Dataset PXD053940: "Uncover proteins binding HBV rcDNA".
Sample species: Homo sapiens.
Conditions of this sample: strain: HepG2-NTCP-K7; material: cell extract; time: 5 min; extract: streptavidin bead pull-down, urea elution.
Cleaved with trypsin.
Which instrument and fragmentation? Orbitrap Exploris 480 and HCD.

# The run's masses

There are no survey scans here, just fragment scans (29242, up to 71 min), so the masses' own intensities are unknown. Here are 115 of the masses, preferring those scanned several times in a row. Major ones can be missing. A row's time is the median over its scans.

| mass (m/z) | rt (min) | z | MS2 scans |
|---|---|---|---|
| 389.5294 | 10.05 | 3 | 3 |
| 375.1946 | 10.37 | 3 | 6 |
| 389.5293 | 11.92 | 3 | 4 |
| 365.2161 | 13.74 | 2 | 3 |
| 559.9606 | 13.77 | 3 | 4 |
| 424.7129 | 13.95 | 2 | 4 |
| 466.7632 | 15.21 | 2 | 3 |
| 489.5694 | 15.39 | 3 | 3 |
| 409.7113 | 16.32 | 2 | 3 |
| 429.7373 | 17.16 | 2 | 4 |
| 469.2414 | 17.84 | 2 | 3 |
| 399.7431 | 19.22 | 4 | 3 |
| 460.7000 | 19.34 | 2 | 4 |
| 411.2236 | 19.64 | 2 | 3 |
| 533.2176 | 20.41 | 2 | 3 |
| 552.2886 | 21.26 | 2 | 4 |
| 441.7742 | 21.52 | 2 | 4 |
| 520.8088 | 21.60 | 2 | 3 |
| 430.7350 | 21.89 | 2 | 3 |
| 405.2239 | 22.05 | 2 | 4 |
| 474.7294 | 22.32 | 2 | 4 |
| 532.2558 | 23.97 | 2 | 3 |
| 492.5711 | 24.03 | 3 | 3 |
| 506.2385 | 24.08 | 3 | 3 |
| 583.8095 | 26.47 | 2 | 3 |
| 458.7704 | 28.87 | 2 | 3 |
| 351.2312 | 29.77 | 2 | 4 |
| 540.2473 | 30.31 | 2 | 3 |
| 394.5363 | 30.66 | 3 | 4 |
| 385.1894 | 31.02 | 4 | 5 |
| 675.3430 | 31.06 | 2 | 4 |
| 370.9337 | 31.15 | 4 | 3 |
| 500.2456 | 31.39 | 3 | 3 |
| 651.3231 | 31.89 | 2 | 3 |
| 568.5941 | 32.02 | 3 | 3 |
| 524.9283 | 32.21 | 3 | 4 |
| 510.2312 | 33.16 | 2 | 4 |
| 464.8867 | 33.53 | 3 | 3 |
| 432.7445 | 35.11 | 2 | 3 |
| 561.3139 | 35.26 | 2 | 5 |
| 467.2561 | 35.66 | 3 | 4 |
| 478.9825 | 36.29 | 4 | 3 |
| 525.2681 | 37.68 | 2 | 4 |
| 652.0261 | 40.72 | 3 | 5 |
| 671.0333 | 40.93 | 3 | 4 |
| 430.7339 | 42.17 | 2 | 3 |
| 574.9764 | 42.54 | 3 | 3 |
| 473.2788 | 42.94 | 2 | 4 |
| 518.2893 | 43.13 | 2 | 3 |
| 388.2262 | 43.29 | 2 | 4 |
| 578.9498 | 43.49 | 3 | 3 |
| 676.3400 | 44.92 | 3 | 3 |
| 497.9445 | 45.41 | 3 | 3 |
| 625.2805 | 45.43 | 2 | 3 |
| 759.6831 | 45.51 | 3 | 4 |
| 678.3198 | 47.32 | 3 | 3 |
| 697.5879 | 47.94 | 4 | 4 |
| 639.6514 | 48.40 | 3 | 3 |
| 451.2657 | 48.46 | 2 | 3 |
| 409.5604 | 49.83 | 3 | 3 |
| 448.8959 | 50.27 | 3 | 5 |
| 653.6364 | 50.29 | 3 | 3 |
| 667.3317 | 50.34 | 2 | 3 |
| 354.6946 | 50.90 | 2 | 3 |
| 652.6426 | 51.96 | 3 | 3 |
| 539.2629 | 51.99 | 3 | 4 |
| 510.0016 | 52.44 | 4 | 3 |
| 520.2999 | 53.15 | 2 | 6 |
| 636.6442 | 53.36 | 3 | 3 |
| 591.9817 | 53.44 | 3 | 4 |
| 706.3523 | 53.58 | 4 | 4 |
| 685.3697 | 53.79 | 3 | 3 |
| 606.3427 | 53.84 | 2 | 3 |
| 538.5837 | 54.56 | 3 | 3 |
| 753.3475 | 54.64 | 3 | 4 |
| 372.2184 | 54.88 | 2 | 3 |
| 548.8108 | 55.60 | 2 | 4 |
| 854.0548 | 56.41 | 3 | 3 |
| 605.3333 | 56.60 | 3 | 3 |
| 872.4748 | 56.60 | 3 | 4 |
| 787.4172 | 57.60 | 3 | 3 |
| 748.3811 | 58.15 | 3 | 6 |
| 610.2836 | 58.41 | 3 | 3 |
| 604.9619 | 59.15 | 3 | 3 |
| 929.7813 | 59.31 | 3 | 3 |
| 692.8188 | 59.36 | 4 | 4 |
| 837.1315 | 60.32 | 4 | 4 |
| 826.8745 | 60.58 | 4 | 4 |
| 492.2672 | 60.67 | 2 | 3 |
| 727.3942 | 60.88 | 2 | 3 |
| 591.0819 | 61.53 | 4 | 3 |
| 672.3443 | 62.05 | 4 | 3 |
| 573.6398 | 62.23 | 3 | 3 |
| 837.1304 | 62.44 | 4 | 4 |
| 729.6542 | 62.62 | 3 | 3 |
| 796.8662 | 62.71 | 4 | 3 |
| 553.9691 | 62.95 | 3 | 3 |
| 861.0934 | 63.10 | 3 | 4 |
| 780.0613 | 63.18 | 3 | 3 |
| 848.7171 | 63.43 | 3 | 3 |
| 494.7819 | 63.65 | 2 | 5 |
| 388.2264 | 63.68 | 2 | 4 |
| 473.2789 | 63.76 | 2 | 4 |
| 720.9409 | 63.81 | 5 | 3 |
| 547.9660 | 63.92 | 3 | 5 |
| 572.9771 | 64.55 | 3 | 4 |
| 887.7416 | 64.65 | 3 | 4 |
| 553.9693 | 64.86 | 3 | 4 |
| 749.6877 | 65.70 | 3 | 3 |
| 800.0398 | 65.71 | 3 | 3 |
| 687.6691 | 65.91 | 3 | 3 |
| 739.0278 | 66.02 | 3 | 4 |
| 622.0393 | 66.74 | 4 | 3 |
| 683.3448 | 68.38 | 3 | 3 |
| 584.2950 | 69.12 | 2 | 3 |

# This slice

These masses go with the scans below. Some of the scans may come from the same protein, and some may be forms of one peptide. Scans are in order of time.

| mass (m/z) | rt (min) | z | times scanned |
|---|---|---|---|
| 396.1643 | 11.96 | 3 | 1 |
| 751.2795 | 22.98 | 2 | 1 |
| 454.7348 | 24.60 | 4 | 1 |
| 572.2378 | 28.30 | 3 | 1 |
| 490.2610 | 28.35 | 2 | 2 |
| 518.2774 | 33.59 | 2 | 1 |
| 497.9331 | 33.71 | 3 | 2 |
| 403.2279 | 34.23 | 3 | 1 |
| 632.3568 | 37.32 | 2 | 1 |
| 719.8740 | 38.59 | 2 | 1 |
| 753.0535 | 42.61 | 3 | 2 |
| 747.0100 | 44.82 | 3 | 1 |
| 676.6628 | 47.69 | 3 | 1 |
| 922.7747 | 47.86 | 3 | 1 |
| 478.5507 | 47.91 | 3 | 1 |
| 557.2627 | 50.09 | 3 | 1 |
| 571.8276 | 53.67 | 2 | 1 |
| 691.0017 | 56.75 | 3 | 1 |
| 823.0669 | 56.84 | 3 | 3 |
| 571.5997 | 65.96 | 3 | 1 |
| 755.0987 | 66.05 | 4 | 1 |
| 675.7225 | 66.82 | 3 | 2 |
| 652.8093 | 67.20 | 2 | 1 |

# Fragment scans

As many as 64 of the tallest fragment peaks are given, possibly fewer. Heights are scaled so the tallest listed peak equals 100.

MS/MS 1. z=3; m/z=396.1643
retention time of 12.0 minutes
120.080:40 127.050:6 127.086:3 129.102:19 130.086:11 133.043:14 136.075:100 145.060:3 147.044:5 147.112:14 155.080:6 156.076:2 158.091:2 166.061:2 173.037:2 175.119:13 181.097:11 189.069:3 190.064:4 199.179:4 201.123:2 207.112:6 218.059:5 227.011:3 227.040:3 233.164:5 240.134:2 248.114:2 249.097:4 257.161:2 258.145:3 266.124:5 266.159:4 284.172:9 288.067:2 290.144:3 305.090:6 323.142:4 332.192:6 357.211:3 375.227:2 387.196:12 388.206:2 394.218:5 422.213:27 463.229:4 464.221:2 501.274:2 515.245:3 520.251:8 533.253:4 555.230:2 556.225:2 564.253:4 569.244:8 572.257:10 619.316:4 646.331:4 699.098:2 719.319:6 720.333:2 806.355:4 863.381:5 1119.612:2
Best candidate: YC(+57.02)GSFC(+57.02)QHK (confident, 99%)
Source protein: Protein CBFA2T2 (CBFA2T2, O43439) (or a close relative)
Peak identities:
* 120.080 = Imm-F
* 127.050 = internal GS-18
* 129.102 = y1-18
* 130.086 = y1-17
* 133.043 = Imm-C(cam)
* 136.075 = Imm-Y
* 145.060 = internal GS
* 147.112 = y1
* 190.064 = internal C(+57.02)G-28
* 218.059 = internal C(+57.02)G
* 266.124 = internal QH
* 266.159 = y2-18
* 284.172 = y2
* 305.090 = internal C(+57.02)GS
* 394.218 = y3-18
* 555.230 = y4-17
* 572.257 = y4
* 719.319 = y5
* 806.355 = y6
* 863.381 = y7

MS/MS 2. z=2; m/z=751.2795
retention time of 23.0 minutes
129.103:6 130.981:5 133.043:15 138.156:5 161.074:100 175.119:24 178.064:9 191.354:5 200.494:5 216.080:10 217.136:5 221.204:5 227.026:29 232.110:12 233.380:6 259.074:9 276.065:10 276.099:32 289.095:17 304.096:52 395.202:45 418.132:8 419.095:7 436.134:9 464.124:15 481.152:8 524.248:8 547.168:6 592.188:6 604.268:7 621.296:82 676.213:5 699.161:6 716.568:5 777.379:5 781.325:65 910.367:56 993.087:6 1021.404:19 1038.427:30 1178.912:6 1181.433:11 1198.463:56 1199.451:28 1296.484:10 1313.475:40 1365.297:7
Best candidate: (+57.02)-MDC(+57.02)QEC(+57.02)PEGYR (probable, 90%)
Source protein: Filamin-A (FLNA, P21333)
Peak identities:
* 133.043 = Imm-C(cam)
* 161.074 = a1
* 175.119 = y1
* 276.065 = internal DC(+57.02)
* 276.099 = a2
* 289.095 = internal C(+57.02)Q
* 304.096 = b2
* 395.202 = y3
* 436.134 = a3
* 464.124 = b3
* 524.248 = y4
* 592.188 = b4
* 604.268 = y5-17
* 621.296 = y5
* 781.325 = y6
* 910.367 = y7
* 1021.404 = y8-17
* 1038.427 = y8
* 1181.433 = y9-17
* 1198.463 = y9
* 1313.475 = y10

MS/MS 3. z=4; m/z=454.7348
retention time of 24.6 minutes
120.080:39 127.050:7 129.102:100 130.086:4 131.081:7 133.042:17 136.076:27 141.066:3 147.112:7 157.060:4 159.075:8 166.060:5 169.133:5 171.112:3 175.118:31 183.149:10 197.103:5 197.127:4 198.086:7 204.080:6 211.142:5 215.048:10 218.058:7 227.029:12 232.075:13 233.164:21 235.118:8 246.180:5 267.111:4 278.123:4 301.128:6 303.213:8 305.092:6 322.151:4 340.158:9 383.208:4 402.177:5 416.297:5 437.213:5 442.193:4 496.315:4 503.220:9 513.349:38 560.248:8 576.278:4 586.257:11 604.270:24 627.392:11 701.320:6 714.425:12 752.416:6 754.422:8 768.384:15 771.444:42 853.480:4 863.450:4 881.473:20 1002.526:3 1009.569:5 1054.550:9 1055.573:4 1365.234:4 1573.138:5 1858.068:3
Best candidate: TTHYTPLAC(+57.02)GSNPLKR (confident, 99%)
Source protein: H/ACA ribonucleoprotein complex subunit DKC1 (DKC1, O60832)
Peak identities:
* 133.042 = Imm-C(cam)
* 136.076 = Imm-Y
* 175.118 = y1
* 303.213 = y2
* 305.092 = internal C(+57.02)GS
* 322.151 = b3-18
* 340.158 = b3
* 402.177 = internal THY
* 416.297 = y3
* 503.220 = b4
* 513.349 = y4
* 576.278 = a5
* 586.257 = b5-18
* 604.270 = b5
* 627.392 = y5
* 701.320 = b6
* 714.425 = y6
* 754.422 = y7-17
* 771.444 = y7

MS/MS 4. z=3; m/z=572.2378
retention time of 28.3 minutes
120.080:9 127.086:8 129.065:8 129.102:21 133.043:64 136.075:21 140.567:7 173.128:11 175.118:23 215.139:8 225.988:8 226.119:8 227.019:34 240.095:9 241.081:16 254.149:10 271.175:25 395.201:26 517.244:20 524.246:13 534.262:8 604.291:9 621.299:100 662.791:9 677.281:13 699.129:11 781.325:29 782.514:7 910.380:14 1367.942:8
Relative to scan 2, this peptide measures about 213.15 Da heavier. Shared peaks include that scan's y1, y3, y4, y5, y6 and y7. Moved by the same mass: that scan's b2 to 517.244 (b4 here), b3 to 677.281 (b5 here).
Best candidate: (+43.01)-VKMDC(+57.02)QEC(+57.02)PEGYR (likely, 75%); or VK(+43.01)MDC(+57.02)QEC(+57.02)PEGYR (unlikely, 10%)
The site of the modification is ambiguous.
Source protein: Filamin-A (FLNA, P21333)
Peak identities under the best match:
* 127.086 = b2-18^2
* 133.043 = Imm-C(cam)
* 136.075 = Imm-Y
* 175.118 = y1
* 254.149 = b2-17
* 271.175 = b2
* 395.201 = y3
* 517.244 = b4
* 524.246 = y4
* 621.299 = y5
* 677.281 = b5
* 781.325 = y6
* 910.380 = y7

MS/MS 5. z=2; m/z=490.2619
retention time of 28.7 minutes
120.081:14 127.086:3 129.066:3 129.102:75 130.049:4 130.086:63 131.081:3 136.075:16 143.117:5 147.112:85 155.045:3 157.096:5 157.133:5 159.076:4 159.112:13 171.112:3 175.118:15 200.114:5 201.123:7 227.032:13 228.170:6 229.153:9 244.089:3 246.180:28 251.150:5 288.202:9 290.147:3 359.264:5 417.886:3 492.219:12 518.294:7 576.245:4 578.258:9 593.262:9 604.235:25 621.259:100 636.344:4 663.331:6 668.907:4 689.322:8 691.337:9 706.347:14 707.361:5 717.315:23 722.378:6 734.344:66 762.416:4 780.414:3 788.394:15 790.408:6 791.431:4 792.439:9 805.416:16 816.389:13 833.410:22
Best candidate: KESM(+15.99)ELVK (probable, 95%)
Source protein: Leukemia inhibitory factor receptor (LIFR, P42702)
Peak identities:
* 129.102 = y1-18
* 130.086 = y1-17
* 147.112 = y1
* 228.170 = y2-18
* 229.153 = y2-17
* 246.180 = y2
* 359.264 = y3
* 492.219 = b4
* 593.262 = a5
* 604.235 = b5-17
* 621.259 = b5
* 706.347 = a6
* 717.315 = b6-17
* 722.378 = y6
* 734.344 = b6
* 805.416 = a7
* 816.389 = b7-17
* 833.410 = b7

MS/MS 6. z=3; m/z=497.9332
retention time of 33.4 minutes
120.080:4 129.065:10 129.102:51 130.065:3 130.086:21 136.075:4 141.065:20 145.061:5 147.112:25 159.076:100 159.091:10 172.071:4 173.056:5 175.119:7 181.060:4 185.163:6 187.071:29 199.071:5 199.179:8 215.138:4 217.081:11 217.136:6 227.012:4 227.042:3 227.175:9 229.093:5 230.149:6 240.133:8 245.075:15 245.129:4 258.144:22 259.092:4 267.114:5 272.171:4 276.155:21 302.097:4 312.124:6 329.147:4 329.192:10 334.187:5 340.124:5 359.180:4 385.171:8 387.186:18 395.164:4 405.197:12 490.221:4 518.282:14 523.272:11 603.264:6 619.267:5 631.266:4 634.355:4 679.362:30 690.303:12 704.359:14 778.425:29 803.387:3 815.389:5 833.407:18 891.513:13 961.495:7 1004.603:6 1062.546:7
Best candidate: AGNNMLLVGVH(+57.02)GPR (probable, 90%)
Source protein: Filamin-A (FLNA, P21333)
Peak identities:
* 129.065 = b2
* 175.119 = y1
* 272.171 = y2
* 329.192 = y3
* 340.124 = b4-17
* 523.272 = y4
* 679.362 = y6
* 778.425 = y7
* 891.513 = y8
* 1004.603 = y9

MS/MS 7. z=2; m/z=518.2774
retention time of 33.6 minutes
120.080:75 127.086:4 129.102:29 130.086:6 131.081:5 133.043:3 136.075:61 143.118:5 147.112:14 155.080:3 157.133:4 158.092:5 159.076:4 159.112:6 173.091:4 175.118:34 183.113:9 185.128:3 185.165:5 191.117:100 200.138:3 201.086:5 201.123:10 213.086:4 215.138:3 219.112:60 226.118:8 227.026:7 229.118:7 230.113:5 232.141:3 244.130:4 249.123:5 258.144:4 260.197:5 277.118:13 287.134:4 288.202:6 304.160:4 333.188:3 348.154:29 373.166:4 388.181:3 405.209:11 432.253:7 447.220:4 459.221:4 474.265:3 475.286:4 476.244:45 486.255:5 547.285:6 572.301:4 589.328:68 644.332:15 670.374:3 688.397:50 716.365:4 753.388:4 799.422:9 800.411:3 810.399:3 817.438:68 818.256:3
Best candidate: AFEVIATER (confident, 99%)
Source protein: Protein CBFA2T2 (CBFA2T2, O43439)
Peak identities:
* 120.080 = Imm-F
* 155.080 = internal AT-18
* 157.133 = internal IA-28
* 158.092 = y1-17
* 173.091 = internal AT
* 175.118 = y1
* 185.128 = internal IA
* 191.117 = a2
* 201.123 = internal EV-28
* 219.112 = b2
* 229.118 = internal EV
* 230.113 = y4-17^2
* 249.123 = internal FE-28
* 277.118 = internal FE
* 287.134 = y2-17
* 304.160 = y2
* 348.154 = b3
* 388.181 = y3-17
* 405.209 = y3
* 447.220 = b4
* 459.221 = y4-17
* 476.244 = y4
* 572.301 = y5-17
* 589.328 = y5
* 688.397 = y6
* 799.422 = y7-18
* 800.411 = y7-17
* 817.438 = y7
Likely interfering peptide: KTHIQDNHDGTYTVAYVPDVTGR (5+), giving y2 232.141, y3 333.188, y4 432.253, y5 547.285, y6 644.332

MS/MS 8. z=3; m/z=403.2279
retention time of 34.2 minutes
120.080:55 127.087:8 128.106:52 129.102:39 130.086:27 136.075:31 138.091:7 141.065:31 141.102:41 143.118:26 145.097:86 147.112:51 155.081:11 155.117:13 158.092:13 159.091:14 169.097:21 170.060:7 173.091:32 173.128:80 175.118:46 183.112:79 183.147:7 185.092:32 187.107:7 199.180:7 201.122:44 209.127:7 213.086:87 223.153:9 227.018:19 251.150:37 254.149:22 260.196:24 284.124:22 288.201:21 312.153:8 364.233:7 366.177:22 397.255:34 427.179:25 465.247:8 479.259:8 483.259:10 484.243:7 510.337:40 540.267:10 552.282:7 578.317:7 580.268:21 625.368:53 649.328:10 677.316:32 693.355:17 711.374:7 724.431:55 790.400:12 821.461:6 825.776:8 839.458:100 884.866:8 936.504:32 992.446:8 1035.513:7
Best candidate: VTAPDVDLHLK (confident, 99%)
Source protein: Neuroblast differentiation-associated protein AHNAK (AHNAK, Q09666)
Peak identities:
* 129.102 = y1-18
* 130.086 = y1-17
* 147.112 = y1
* 173.128 = a2
* 183.112 = b2-18
* 201.122 = b2
* 254.149 = b3-18
* 260.196 = y2
* 284.124 = internal APD
* 312.153 = internal PDV
* 364.233 = internal LHL
* 366.177 = internal DLH
* 397.255 = y3
* 427.179 = internal PDVD
* 479.259 = internal DLHL
* 484.243 = b5
* 510.337 = y4
* 540.267 = internal PDVDL
* 625.368 = y5
* 724.431 = y6
* 839.458 = y7
* 936.504 = y8

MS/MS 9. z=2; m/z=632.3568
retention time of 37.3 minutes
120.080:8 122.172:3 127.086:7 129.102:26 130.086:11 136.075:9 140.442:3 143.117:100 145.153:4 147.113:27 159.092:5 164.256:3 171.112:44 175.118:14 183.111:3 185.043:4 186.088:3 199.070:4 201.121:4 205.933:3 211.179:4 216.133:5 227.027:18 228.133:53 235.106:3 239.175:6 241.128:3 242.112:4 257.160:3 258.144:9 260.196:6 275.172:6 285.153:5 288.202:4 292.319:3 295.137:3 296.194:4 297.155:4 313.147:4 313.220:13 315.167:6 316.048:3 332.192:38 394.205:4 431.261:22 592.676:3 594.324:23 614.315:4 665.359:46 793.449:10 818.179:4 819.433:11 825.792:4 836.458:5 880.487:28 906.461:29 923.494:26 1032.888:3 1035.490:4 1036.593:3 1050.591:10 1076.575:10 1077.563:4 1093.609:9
Best candidate: GLGLSK(+43.01)AYVGQK (probable, 90%)
Source protein: Filamin-A (FLNA, P21333)
Peak identities:
* 129.102 = y1-18
* 130.086 = y1-17
* 136.075 = Imm-Y
* 143.117 = a2
* 147.113 = y1
* 171.112 = b2
* 183.111 = internal LS-18
* 186.088 = internal GQ
* 201.121 = internal LS
* 228.133 = b3
* 235.106 = internal AY
* 257.160 = y2-18
* 258.144 = y2-17
* 275.172 = y2
* 285.153 = internal VGQ
* 315.167 = y3-17
* 332.192 = y3
* 431.261 = y4
* 594.324 = y5
* 665.359 = y6
* 819.433 = y7-17
* 836.458 = y7
* 906.461 = y8-17
* 923.494 = y8
* 1076.575 = y10-17
* 1093.609 = y10

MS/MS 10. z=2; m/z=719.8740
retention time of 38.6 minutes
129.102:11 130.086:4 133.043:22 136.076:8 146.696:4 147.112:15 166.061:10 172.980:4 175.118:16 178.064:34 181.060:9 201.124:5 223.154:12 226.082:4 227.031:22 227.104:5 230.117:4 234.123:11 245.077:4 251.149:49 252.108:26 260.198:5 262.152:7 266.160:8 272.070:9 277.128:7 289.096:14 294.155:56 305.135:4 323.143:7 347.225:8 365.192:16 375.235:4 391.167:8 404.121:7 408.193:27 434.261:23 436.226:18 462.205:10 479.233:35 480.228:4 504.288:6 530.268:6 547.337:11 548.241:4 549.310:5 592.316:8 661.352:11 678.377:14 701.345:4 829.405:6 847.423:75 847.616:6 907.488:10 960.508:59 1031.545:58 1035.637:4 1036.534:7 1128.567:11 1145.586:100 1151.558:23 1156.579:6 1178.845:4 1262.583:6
Best candidate: (+43.01)-LHNAIEGGTQLSR (probable, 85%)
Source protein: H/ACA ribonucleoprotein complex subunit DKC1 (DKC1, O60832)
Peak identities:
* 129.102 = a1
* 175.118 = y1
* 201.124 = internal LS
* 252.108 = internal HN
* 262.152 = y2
* 266.160 = a2
* 294.155 = b2
* 323.143 = internal HNA
* 375.235 = y3
* 391.167 = b3-17
* 408.193 = b3
* 436.226 = internal HNAI
* 462.205 = b4-17
* 479.233 = b4
* 592.316 = b5
* 661.352 = y6
* 701.345 = y7-17
* 829.405 = y8-18
* 847.423 = y8
* 960.508 = y9
* 1031.545 = y10
* 1128.567 = y11-17
* 1145.586 = y11

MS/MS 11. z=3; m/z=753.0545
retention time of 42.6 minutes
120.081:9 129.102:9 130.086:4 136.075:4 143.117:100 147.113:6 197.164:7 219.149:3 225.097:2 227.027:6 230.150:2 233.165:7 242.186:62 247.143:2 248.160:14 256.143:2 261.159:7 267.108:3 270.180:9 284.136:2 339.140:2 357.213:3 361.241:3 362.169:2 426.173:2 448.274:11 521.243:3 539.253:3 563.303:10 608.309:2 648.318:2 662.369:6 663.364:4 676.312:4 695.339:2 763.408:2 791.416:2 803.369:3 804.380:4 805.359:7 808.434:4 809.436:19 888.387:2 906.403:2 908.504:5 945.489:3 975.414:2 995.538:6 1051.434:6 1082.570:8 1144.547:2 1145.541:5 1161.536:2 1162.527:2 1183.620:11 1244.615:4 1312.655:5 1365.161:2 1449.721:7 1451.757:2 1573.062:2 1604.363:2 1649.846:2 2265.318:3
Best candidate: (+57.02)-LVSNHSLHETSSVFVDSLTK (likely, 75%)
Source protein: Filamin-A (FLNA, P21333), if the peptide is right
Peak identities:
* 120.081 = Imm-F
* 129.102 = y1-18
* 130.086 = y1-17
* 143.117 = a1
* 147.113 = y1
* 219.149 = internal VF-28
* 225.097 = internal HS
* 230.150 = y2-18
* 242.186 = a2
* 247.143 = internal VF
* 248.160 = y2
* 267.108 = internal HE
* 270.180 = b2
* 339.140 = internal SNH
* 357.213 = b3
* 361.241 = y3
* 362.169 = internal FVD
* 426.173 = internal SNHS
* 448.274 = y4
* 563.303 = y5
* 608.309 = b5
* 648.318 = y12-17^2
* 662.369 = y6
* 695.339 = b6
* 808.434 = b7
* 809.436 = y7
* 908.504 = y8
* 945.489 = b8
* 995.538 = y9
* 1082.570 = y10
* 1183.620 = y11
* 1244.615 = b11-18
* 1312.655 = y12
* 1449.721 = y13
* 1649.846 = y15

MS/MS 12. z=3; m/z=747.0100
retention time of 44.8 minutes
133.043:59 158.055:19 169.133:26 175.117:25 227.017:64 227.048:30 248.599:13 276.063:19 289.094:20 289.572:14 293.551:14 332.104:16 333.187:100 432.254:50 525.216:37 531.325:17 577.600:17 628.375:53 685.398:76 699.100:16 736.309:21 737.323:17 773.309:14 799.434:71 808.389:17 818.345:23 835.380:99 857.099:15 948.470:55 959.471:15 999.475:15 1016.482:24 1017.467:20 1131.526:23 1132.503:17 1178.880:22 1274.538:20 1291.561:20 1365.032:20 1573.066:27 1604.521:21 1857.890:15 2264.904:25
Best candidate: (+43.01)-NMVHPNVIC(+57.02)DGC(+57.02)NGPVVGTR (probable, 90%)
Source protein: Sequestosome-1 (SQSTM1, Q13501)
Peak identities:
* 133.043 = Imm-C(cam)
* 158.055 = b1
* 175.117 = y1
* 276.063 = internal C(+57.02)D
* 289.094 = b2
* 333.187 = y3
* 432.254 = y4
* 525.216 = b4
* 531.325 = y5
* 628.375 = y6
* 685.398 = y7
* 736.309 = b6
* 799.434 = y8
* 835.380 = b7
* 948.470 = b8
* 959.471 = y9
* 999.475 = y10-17
* 1016.482 = y10
* 1131.526 = y11
* 1274.538 = y12-17
* 1291.561 = y12

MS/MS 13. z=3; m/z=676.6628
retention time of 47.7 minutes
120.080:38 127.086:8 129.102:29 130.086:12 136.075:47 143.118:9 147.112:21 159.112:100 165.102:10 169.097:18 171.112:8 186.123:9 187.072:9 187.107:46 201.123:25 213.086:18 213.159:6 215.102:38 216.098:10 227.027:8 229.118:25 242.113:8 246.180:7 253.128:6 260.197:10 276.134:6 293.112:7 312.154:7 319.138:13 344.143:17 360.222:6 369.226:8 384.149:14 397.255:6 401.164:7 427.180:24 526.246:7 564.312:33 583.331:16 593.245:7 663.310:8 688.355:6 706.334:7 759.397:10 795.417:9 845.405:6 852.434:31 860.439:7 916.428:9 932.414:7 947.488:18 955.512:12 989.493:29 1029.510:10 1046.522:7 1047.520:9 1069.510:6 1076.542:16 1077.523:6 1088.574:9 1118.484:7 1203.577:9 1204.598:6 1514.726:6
Best candidate: VDIDAPDVDVHGPDWHLK (confident, 99%)
Source protein: Neuroblast differentiation-associated protein AHNAK (AHNAK, Q09666)
Peak identities:
* 129.102 = y1-18
* 130.086 = y1-17
* 147.112 = y1
* 187.107 = a2
* 215.102 = b2
* 260.197 = y2
* 312.154 = internal PDV
* 344.143 = internal DID
* 397.255 = y3
* 427.180 = internal PDVD
* 526.246 = internal PDVDV
* 583.331 = y4
* 663.310 = internal PDVDVH
* 795.417 = y6
* 852.434 = y7
* 989.493 = y8
* 1088.574 = y9
* 1203.577 = y10
* 1514.726 = y13

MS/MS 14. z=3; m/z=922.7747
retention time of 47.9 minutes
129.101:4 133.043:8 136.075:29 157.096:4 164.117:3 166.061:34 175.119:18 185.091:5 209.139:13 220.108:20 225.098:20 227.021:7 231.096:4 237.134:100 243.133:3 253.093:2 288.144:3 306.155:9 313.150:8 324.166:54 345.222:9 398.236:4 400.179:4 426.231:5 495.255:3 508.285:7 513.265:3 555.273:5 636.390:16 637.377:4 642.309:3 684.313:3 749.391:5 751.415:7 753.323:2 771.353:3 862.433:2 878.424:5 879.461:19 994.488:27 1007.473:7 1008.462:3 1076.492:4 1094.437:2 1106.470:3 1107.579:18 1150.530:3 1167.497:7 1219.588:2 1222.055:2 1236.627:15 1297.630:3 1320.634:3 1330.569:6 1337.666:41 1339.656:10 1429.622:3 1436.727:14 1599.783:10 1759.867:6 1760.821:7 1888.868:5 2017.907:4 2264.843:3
Best candidate: VHSPSGALEEC(+57.02)YVTEIDQDKYAVR (confident, 99%)
Source protein: Filamin-A (FLNA, P21333)
Peak identities:
* 133.043 = Imm-C(cam)
* 136.075 = Imm-Y
* 157.096 = internal SP-28
* 175.119 = y1
* 185.091 = internal SP
* 209.139 = a2
* 225.098 = internal HS
* 231.096 = internal TE
* 237.134 = b2
* 243.133 = internal LE
* 306.155 = b3-18
* 313.150 = internal PSGA
* 324.166 = b3
* 345.222 = y3
* 426.231 = internal PSGAL
* 508.285 = y4
* 555.273 = internal PSGALE
* 636.390 = y5
* 749.391 = b8
* 751.415 = y6
* 862.433 = y7-17
* 878.424 = b9
* 879.461 = y7
* 994.488 = y8
* 1007.473 = b10
* 1008.462 = b18^2
* 1107.579 = y9
* 1167.497 = b11
* 1219.588 = y10-17
* 1222.055 = y21^2
* 1236.627 = y10
* 1320.634 = y11-17
* 1330.569 = b12
* 1337.666 = y11
* 1429.622 = b13
* 1436.727 = y12
* 1599.783 = y13
* 1888.868 = y15
* 2017.907 = y16

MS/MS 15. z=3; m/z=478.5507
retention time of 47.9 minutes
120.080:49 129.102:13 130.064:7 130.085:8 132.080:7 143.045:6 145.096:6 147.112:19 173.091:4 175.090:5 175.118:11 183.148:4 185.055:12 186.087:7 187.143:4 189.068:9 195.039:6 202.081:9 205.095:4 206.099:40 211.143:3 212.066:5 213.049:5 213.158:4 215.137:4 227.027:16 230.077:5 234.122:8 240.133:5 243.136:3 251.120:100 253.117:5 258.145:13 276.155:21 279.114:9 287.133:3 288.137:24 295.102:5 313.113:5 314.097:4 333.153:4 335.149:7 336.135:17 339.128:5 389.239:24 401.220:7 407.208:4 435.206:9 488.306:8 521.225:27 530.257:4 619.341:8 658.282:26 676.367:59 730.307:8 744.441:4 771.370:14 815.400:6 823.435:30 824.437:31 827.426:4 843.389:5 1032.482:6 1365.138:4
Best candidate: DNTANFLHWC(+57.02)R (confident, 99%)
Source protein: GAS2-like protein 3 (GAS2L3, Q86XJ1)
Peak identities:
* 120.080 = Imm-F
* 175.118 = y1
* 202.081 = a2
* 212.066 = b2-18
* 213.049 = b2-17
* 230.077 = b2
* 287.133 = internal NTA
* 313.113 = b3-18
* 314.097 = b3-17
* 333.153 = internal ANF
* 335.149 = y2
* 521.225 = y3
* 658.282 = y4
* 771.370 = y5
* 1032.482 = y7
Likely interfering peptide: MFGMVLEK (2+), giving y1 147.112, y2 276.155, b2 279.114, b3 336.135, y3 389.239, y4 488.306, y6 676.367, y7 823.435

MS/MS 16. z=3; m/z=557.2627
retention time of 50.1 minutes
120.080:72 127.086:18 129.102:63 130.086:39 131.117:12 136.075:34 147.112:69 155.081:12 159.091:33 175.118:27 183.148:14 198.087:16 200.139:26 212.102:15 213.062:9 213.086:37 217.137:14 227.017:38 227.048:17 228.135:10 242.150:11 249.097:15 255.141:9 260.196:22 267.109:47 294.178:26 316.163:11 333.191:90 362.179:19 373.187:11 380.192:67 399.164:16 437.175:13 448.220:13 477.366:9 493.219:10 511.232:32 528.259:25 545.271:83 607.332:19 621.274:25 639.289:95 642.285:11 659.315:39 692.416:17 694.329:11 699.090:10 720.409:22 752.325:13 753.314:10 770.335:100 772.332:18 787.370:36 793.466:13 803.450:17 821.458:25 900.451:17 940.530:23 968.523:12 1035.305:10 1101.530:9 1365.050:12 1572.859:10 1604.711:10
Best candidate: EHIMQMLQNPDWK (probable, 90%)
Source protein: Importin-5 (IPO5, O00410)
Peak identities:
* 129.102 = y1-18
* 130.086 = y1-17
* 147.112 = y1
* 159.091 = Imm-W
* 212.102 = internal NP
* 213.086 = internal PD
* 242.150 = internal LQ
* 249.097 = b2-18
* 267.109 = b2
* 316.163 = y2-17
* 333.191 = y2
* 362.179 = b3-18
* 373.187 = internal IMQ
* 380.192 = b3
* 399.164 = internal PDW
* 448.220 = y3
* 493.219 = b4-18
* 511.232 = b4
* 545.271 = y4
* 621.274 = b5-18
* 639.289 = b5
* 642.285 = y5-17
* 659.315 = y5
* 752.325 = b6-18
* 753.314 = b6-17
* 770.335 = b6
* 787.370 = y6
* 900.451 = y7

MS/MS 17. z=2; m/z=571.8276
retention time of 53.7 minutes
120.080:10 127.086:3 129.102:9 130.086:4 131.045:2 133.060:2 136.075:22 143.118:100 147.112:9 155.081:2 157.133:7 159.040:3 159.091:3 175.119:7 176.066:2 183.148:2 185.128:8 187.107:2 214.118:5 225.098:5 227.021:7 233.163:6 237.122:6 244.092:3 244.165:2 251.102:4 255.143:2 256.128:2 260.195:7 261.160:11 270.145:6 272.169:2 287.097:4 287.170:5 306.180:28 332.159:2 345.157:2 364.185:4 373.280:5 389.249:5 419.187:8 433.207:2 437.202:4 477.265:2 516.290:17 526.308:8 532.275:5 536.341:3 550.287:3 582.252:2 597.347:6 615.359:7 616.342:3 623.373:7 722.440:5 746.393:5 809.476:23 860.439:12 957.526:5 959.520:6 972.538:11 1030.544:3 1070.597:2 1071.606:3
Best candidate: (+57.02)-LYSVSYLLK (probable, 90%)
Source protein: Filamin-A (FLNA, P21333)
Peak identities:
* 129.102 = y1-18
* 130.086 = y1-17
* 136.075 = Imm-Y
* 143.118 = a1
* 147.112 = y1
* 187.107 = internal SV
* 251.102 = internal YS
* 260.195 = y2
* 306.180 = a2
* 364.185 = internal SYL
* 373.280 = y3
* 437.202 = internal YSVS
* 477.265 = internal SYLL
* 536.341 = y4
* 623.373 = y5
* 722.440 = y6
* 809.476 = y7
* 972.538 = y8

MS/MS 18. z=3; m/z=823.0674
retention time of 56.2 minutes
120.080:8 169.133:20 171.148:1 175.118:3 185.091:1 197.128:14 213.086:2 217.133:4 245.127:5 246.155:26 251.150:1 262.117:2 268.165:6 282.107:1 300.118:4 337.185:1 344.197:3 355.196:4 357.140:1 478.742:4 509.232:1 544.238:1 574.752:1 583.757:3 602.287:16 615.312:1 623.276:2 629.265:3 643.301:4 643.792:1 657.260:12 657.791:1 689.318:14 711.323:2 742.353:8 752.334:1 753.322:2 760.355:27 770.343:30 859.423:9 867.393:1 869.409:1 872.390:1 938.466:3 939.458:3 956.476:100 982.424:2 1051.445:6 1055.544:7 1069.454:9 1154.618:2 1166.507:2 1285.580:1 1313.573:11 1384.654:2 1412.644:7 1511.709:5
Best candidate: FNEEHIPDSPFVVPVASPSGDAR (confident, 99%)
Source protein: Filamin-A (FLNA, P21333)
Peak identities:
* 120.080 = Imm-F
* 169.133 = internal VP-28
* 175.118 = y1
* 185.091 = internal SP
* 197.128 = internal VP
* 213.086 = internal PD
* 217.133 = internal PF-28
* 245.127 = internal PF
* 246.155 = y2
* 251.150 = internal HI
* 262.117 = b2
* 268.165 = internal PVA
* 282.107 = internal PDS-18
* 300.118 = internal PDS
* 344.197 = internal PFV
* 355.196 = internal PVAS
* 357.140 = internal PSGD
* 478.742 = y10^2
* 509.232 = internal EEHI
* 544.238 = internal PDSPF
* 574.752 = b10-18^2
* 583.757 = b10^2
* 602.287 = y6
* 629.265 = a5
* 657.260 = b5
* 689.318 = y7
* 742.353 = a6
* 752.334 = b6-18
* 753.322 = b6-17
* 760.355 = y8
* 770.343 = b6
* 859.423 = y9
* 867.393 = b7
* 938.466 = y10-18
* 956.476 = y10
* 982.424 = b8
* 1051.445 = b9-18
* 1055.544 = y11
* 1069.454 = b9
* 1154.618 = y12
* 1166.507 = b10
* 1285.580 = a11
* 1313.573 = b11
* 1384.654 = a12
* 1412.644 = b12
* 1511.709 = b13

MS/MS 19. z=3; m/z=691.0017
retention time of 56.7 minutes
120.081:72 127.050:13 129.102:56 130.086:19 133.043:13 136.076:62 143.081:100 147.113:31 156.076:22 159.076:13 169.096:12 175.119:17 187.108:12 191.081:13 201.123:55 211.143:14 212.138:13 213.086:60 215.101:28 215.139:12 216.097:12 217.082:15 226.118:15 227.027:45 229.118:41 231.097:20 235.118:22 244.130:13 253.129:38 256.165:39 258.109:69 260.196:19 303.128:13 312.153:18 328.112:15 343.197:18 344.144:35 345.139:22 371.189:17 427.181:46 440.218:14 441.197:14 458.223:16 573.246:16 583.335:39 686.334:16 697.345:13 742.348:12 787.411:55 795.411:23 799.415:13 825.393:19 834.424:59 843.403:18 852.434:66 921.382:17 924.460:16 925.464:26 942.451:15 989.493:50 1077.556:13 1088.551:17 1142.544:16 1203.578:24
Against scan 13, the neutral mass is about 43.02 Da heavier. The peaks in common include that scan's y1, y2, y4, y6, y7, y8, y9 and y10.
Best candidate: (+43.01)-VDIDAPDVDVHGPDWHLK (probable, 90%)
Source protein: Neuroblast differentiation-associated protein AHNAK (AHNAK, Q09666)
Peak identities:
* 129.102 = y1-18
* 130.086 = y1-17
* 143.081 = b1
* 147.113 = y1
* 258.109 = b2
* 260.196 = y2
* 312.153 = internal PDV
* 343.197 = a3
* 344.144 = internal DID
* 371.189 = b3
* 427.181 = internal PDVD
* 583.335 = y4
* 795.411 = y6
* 834.424 = y7-18
* 852.434 = y7
* 989.493 = y8
* 1088.551 = y9
* 1203.578 = y10

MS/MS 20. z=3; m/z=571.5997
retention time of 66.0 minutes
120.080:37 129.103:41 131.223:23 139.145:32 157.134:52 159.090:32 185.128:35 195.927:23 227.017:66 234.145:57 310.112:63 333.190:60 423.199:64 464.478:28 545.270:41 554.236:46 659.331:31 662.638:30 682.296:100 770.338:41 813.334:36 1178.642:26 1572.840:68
Relative to scan 16, the neutral mass is about 43.01 Da heavier. Shared peaks include that scan's y2 and y4. Moved by the same mass: scan 16's b2 to 310.112, b3 to 423.199, b4 to 554.236, b5 to 682.296, b6 to 813.334.
Best candidate: (+43.01)-EHIMQMLQNPDWK (probable, 85%)
Source protein: Importin-5 (IPO5, O00410)
Peak identities:
* 129.103 = y1-18
* 159.090 = Imm-W
* 310.112 = b2
* 333.190 = y2
* 423.199 = b3
* 545.270 = y4
* 554.236 = b4
* 682.296 = b5
* 770.338 = y6-17
* 813.334 = b6

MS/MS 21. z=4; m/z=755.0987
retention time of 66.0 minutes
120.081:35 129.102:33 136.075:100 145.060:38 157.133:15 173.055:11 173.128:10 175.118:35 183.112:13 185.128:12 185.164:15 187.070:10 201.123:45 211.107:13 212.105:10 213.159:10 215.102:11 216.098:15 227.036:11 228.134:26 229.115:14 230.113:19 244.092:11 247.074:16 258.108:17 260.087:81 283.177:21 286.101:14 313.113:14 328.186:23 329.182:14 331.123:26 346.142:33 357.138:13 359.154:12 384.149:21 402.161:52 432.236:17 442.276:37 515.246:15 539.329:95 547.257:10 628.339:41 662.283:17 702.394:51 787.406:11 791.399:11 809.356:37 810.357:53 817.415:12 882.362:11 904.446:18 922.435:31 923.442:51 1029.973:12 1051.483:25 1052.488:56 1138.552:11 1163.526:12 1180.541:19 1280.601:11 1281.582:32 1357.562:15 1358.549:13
Best candidate: SGDAAIVDMVPGKPMC(+57.02)VESFSDYPPLGR, carrying a sodium ion in place of a proton (+21.982 Da) at an undetermined site (possible, 40%)
Source protein: Elongation factor 1-alpha 1 (EEF1A1, P68104) (or a close relative), if the peptide is right
Peak identities:
* 120.081 = Imm-F
* 136.075 = Imm-Y
* 145.060 = b2
* 157.133 = internal AI-28
* 173.055 = internal GD
* 175.118 = y1
* 185.128 = internal AI
* 185.164 = internal IV-28
* 187.070 = internal DA
* 213.159 = internal IV
* 244.092 = internal GDA
* 258.108 = internal DAA
* 260.087 = b3
* 283.177 = internal PGK
* 313.113 = b4-18
* 331.123 = b4
* 384.149 = b5-18
* 402.161 = b5
* 442.276 = y4
* 515.246 = b6
* 539.329 = y5
* 702.394 = y6
* 817.415 = y7
* 882.362 = b9
* 904.446 = y8
* 1138.552 = y10

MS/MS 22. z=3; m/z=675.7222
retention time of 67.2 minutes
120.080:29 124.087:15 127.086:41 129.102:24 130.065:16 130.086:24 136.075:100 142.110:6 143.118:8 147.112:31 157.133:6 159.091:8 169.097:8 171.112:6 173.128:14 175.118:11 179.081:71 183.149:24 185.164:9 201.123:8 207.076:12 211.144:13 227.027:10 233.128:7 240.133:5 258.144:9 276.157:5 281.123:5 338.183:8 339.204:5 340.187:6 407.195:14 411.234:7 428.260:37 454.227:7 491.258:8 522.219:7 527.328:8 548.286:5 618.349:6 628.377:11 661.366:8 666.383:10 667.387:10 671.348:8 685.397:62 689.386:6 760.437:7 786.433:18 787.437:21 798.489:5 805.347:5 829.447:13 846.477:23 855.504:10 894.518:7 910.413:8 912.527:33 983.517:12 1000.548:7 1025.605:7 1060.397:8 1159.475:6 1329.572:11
Best candidate: LPLQDVYK(+43.01)IGGIGTVPVGR (probable, 90%)
Source protein: Elongation factor 1-alpha 1 (EEF1A1, P68104) (or a close relative)
Peak identities:
* 136.075 = Imm-Y
* 143.118 = internal IG-28
* 171.112 = internal IG
* 173.128 = internal TV-28
* 175.118 = y1
* 183.149 = a2
* 201.123 = internal TV
* 211.144 = b2
* 240.133 = internal GTV-18
* 258.144 = internal GTV
* 339.204 = internal PLQ
* 411.234 = y4-17
* 428.260 = y4
* 454.227 = internal PLQD
* 527.328 = y5
* 628.377 = y6
* 666.383 = b6
* 667.387 = y7-18
* 685.397 = y7
* 787.437 = y15^2
* 798.489 = y8
* 829.447 = b7
* 855.504 = y9
* 894.518 = y10-18
* 912.527 = y10
* 983.517 = b8-17
* 1000.548 = b8
* 1025.605 = y11

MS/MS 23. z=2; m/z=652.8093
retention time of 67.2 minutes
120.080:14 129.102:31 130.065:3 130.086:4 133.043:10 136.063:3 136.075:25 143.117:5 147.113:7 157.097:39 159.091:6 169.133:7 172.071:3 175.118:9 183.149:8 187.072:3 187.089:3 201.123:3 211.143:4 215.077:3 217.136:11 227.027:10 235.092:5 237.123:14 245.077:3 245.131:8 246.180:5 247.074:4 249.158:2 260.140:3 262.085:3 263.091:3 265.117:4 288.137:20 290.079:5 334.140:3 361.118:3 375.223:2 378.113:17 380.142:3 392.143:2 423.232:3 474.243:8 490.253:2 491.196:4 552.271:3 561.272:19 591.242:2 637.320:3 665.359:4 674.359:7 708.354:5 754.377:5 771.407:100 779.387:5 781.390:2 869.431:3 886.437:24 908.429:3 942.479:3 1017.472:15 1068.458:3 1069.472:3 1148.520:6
Best candidate: (+43.01)-LMMDPLSGQNR (probable, 90%)
Source protein: Heterogeneous nuclear ribonucleoprotein R (HNRNPR, O43390)
Peak identities:
* 129.102 = a1
* 157.097 = b1
* 175.118 = y1
* 183.149 = internal PL-28
* 201.123 = internal LS
* 211.143 = internal PL
* 247.074 = internal MD
* 260.140 = a2
* 288.137 = b2
* 378.113 = internal MMD
* 474.243 = y4
* 561.272 = y5
* 674.359 = y6
* 754.377 = y7-17
* 771.407 = y7
* 886.437 = y8
* 1017.472 = y9
* 1148.520 = y10

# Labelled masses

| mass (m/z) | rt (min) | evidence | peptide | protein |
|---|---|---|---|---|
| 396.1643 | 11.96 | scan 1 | YC(+57.02)GSFC(+57.02)QHK | CBFA2T2 (or a close relative) |
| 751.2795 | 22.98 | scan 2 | (+57.02)-MDC(+57.02)QEC(+57.02)PEGYR | FLNA |
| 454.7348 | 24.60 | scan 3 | TTHYTPLAC(+57.02)GSNPLKR | DKC1 |
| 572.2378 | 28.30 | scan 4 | (+43.01)-VKMDC(+57.02)QEC(+57.02)PEGYR (site uncertain) | FLNA |
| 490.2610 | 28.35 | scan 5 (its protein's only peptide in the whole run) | KESM(+15.99)ELVK | LIFR (rests on one peptide) |
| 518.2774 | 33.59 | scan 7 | AFEVIATER | CBFA2T2 |
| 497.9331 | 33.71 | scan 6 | AGNNMLLVGVH(+57.02)GPR | FLNA |
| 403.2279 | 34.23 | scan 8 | VTAPDVDLHLK | AHNAK |
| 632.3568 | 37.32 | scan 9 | GLGLSK(+43.01)AYVGQK | FLNA |
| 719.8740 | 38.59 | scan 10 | (+43.01)-LHNAIEGGTQLSR | DKC1 |
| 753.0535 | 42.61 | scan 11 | (+57.02)-LVSNHSLHETSSVFVDSLTK (uncertain) | FLNA, if the peptide is right |
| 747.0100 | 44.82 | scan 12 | (+43.01)-NMVHPNVIC(+57.02)DGC(+57.02)NGPVVGTR | SQSTM1 |
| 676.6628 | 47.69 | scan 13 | VDIDAPDVDVHGPDWHLK | AHNAK |
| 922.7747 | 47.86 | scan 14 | VHSPSGALEEC(+57.02)YVTEIDQDKYAVR | FLNA |
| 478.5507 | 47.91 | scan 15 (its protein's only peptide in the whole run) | DNTANFLHWC(+57.02)R | GAS2L3 (rests on one peptide) |
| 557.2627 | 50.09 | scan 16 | EHIMQMLQNPDWK | IPO5 |
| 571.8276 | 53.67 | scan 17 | (+57.02)-LYSVSYLLK | FLNA |
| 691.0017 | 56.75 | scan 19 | (+43.01)-VDIDAPDVDVHGPDWHLK | AHNAK |
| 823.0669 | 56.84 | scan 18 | FNEEHIPDSPFVVPVASPSGDAR | FLNA |
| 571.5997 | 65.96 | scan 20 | (+43.01)-EHIMQMLQNPDWK | IPO5 |
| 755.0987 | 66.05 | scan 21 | SGDAAIVDMVPGKPMC(+57.02)VESFSDYPPLGR with a sodium ion in place of a proton (+21.982 Da) (unlocalised) (only a guess) | EEF1A1 (or a close relative), if the peptide is right |
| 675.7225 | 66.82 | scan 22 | LPLQDVYK(+43.01)IGGIGTVPVGR | EEF1A1 (or a close relative) |
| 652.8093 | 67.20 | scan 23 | (+43.01)-LMMDPLSGQNR | HNRNPR |

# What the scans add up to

- Scans 1 and 7: 2 peptides of Protein CBFA2T2 (CBFA2T2, O43439). These scans cover residues 467-475 and 526-534 of its 604 residues. 1 of the peptides could also come from a close relative.
- Scans 2, 4, 6, 9, 14, 17 and 18: 7 peptides of Filamin-A (FLNA, P21333). These scans cover residues 2311-2333, 2368-2391, 2472-2484, 2564-2575, 2585-2598 and 2613-2621 of its 2647 residues. Scan 11 may belong here too.
- Scans 3 and 10: 2 peptides of H/ACA ribonucleoprotein complex subunit DKC1 (DKC1, O60832). These scans cover residues 66-81 and 159-171 of its 514 residues.
- Scans 8, 13 and 19: 2 peptides of Neuroblast differentiation-associated protein AHNAK (AHNAK, Q09666). These scans cover residues 731-748 and 4916-4926 of its 5890 residues.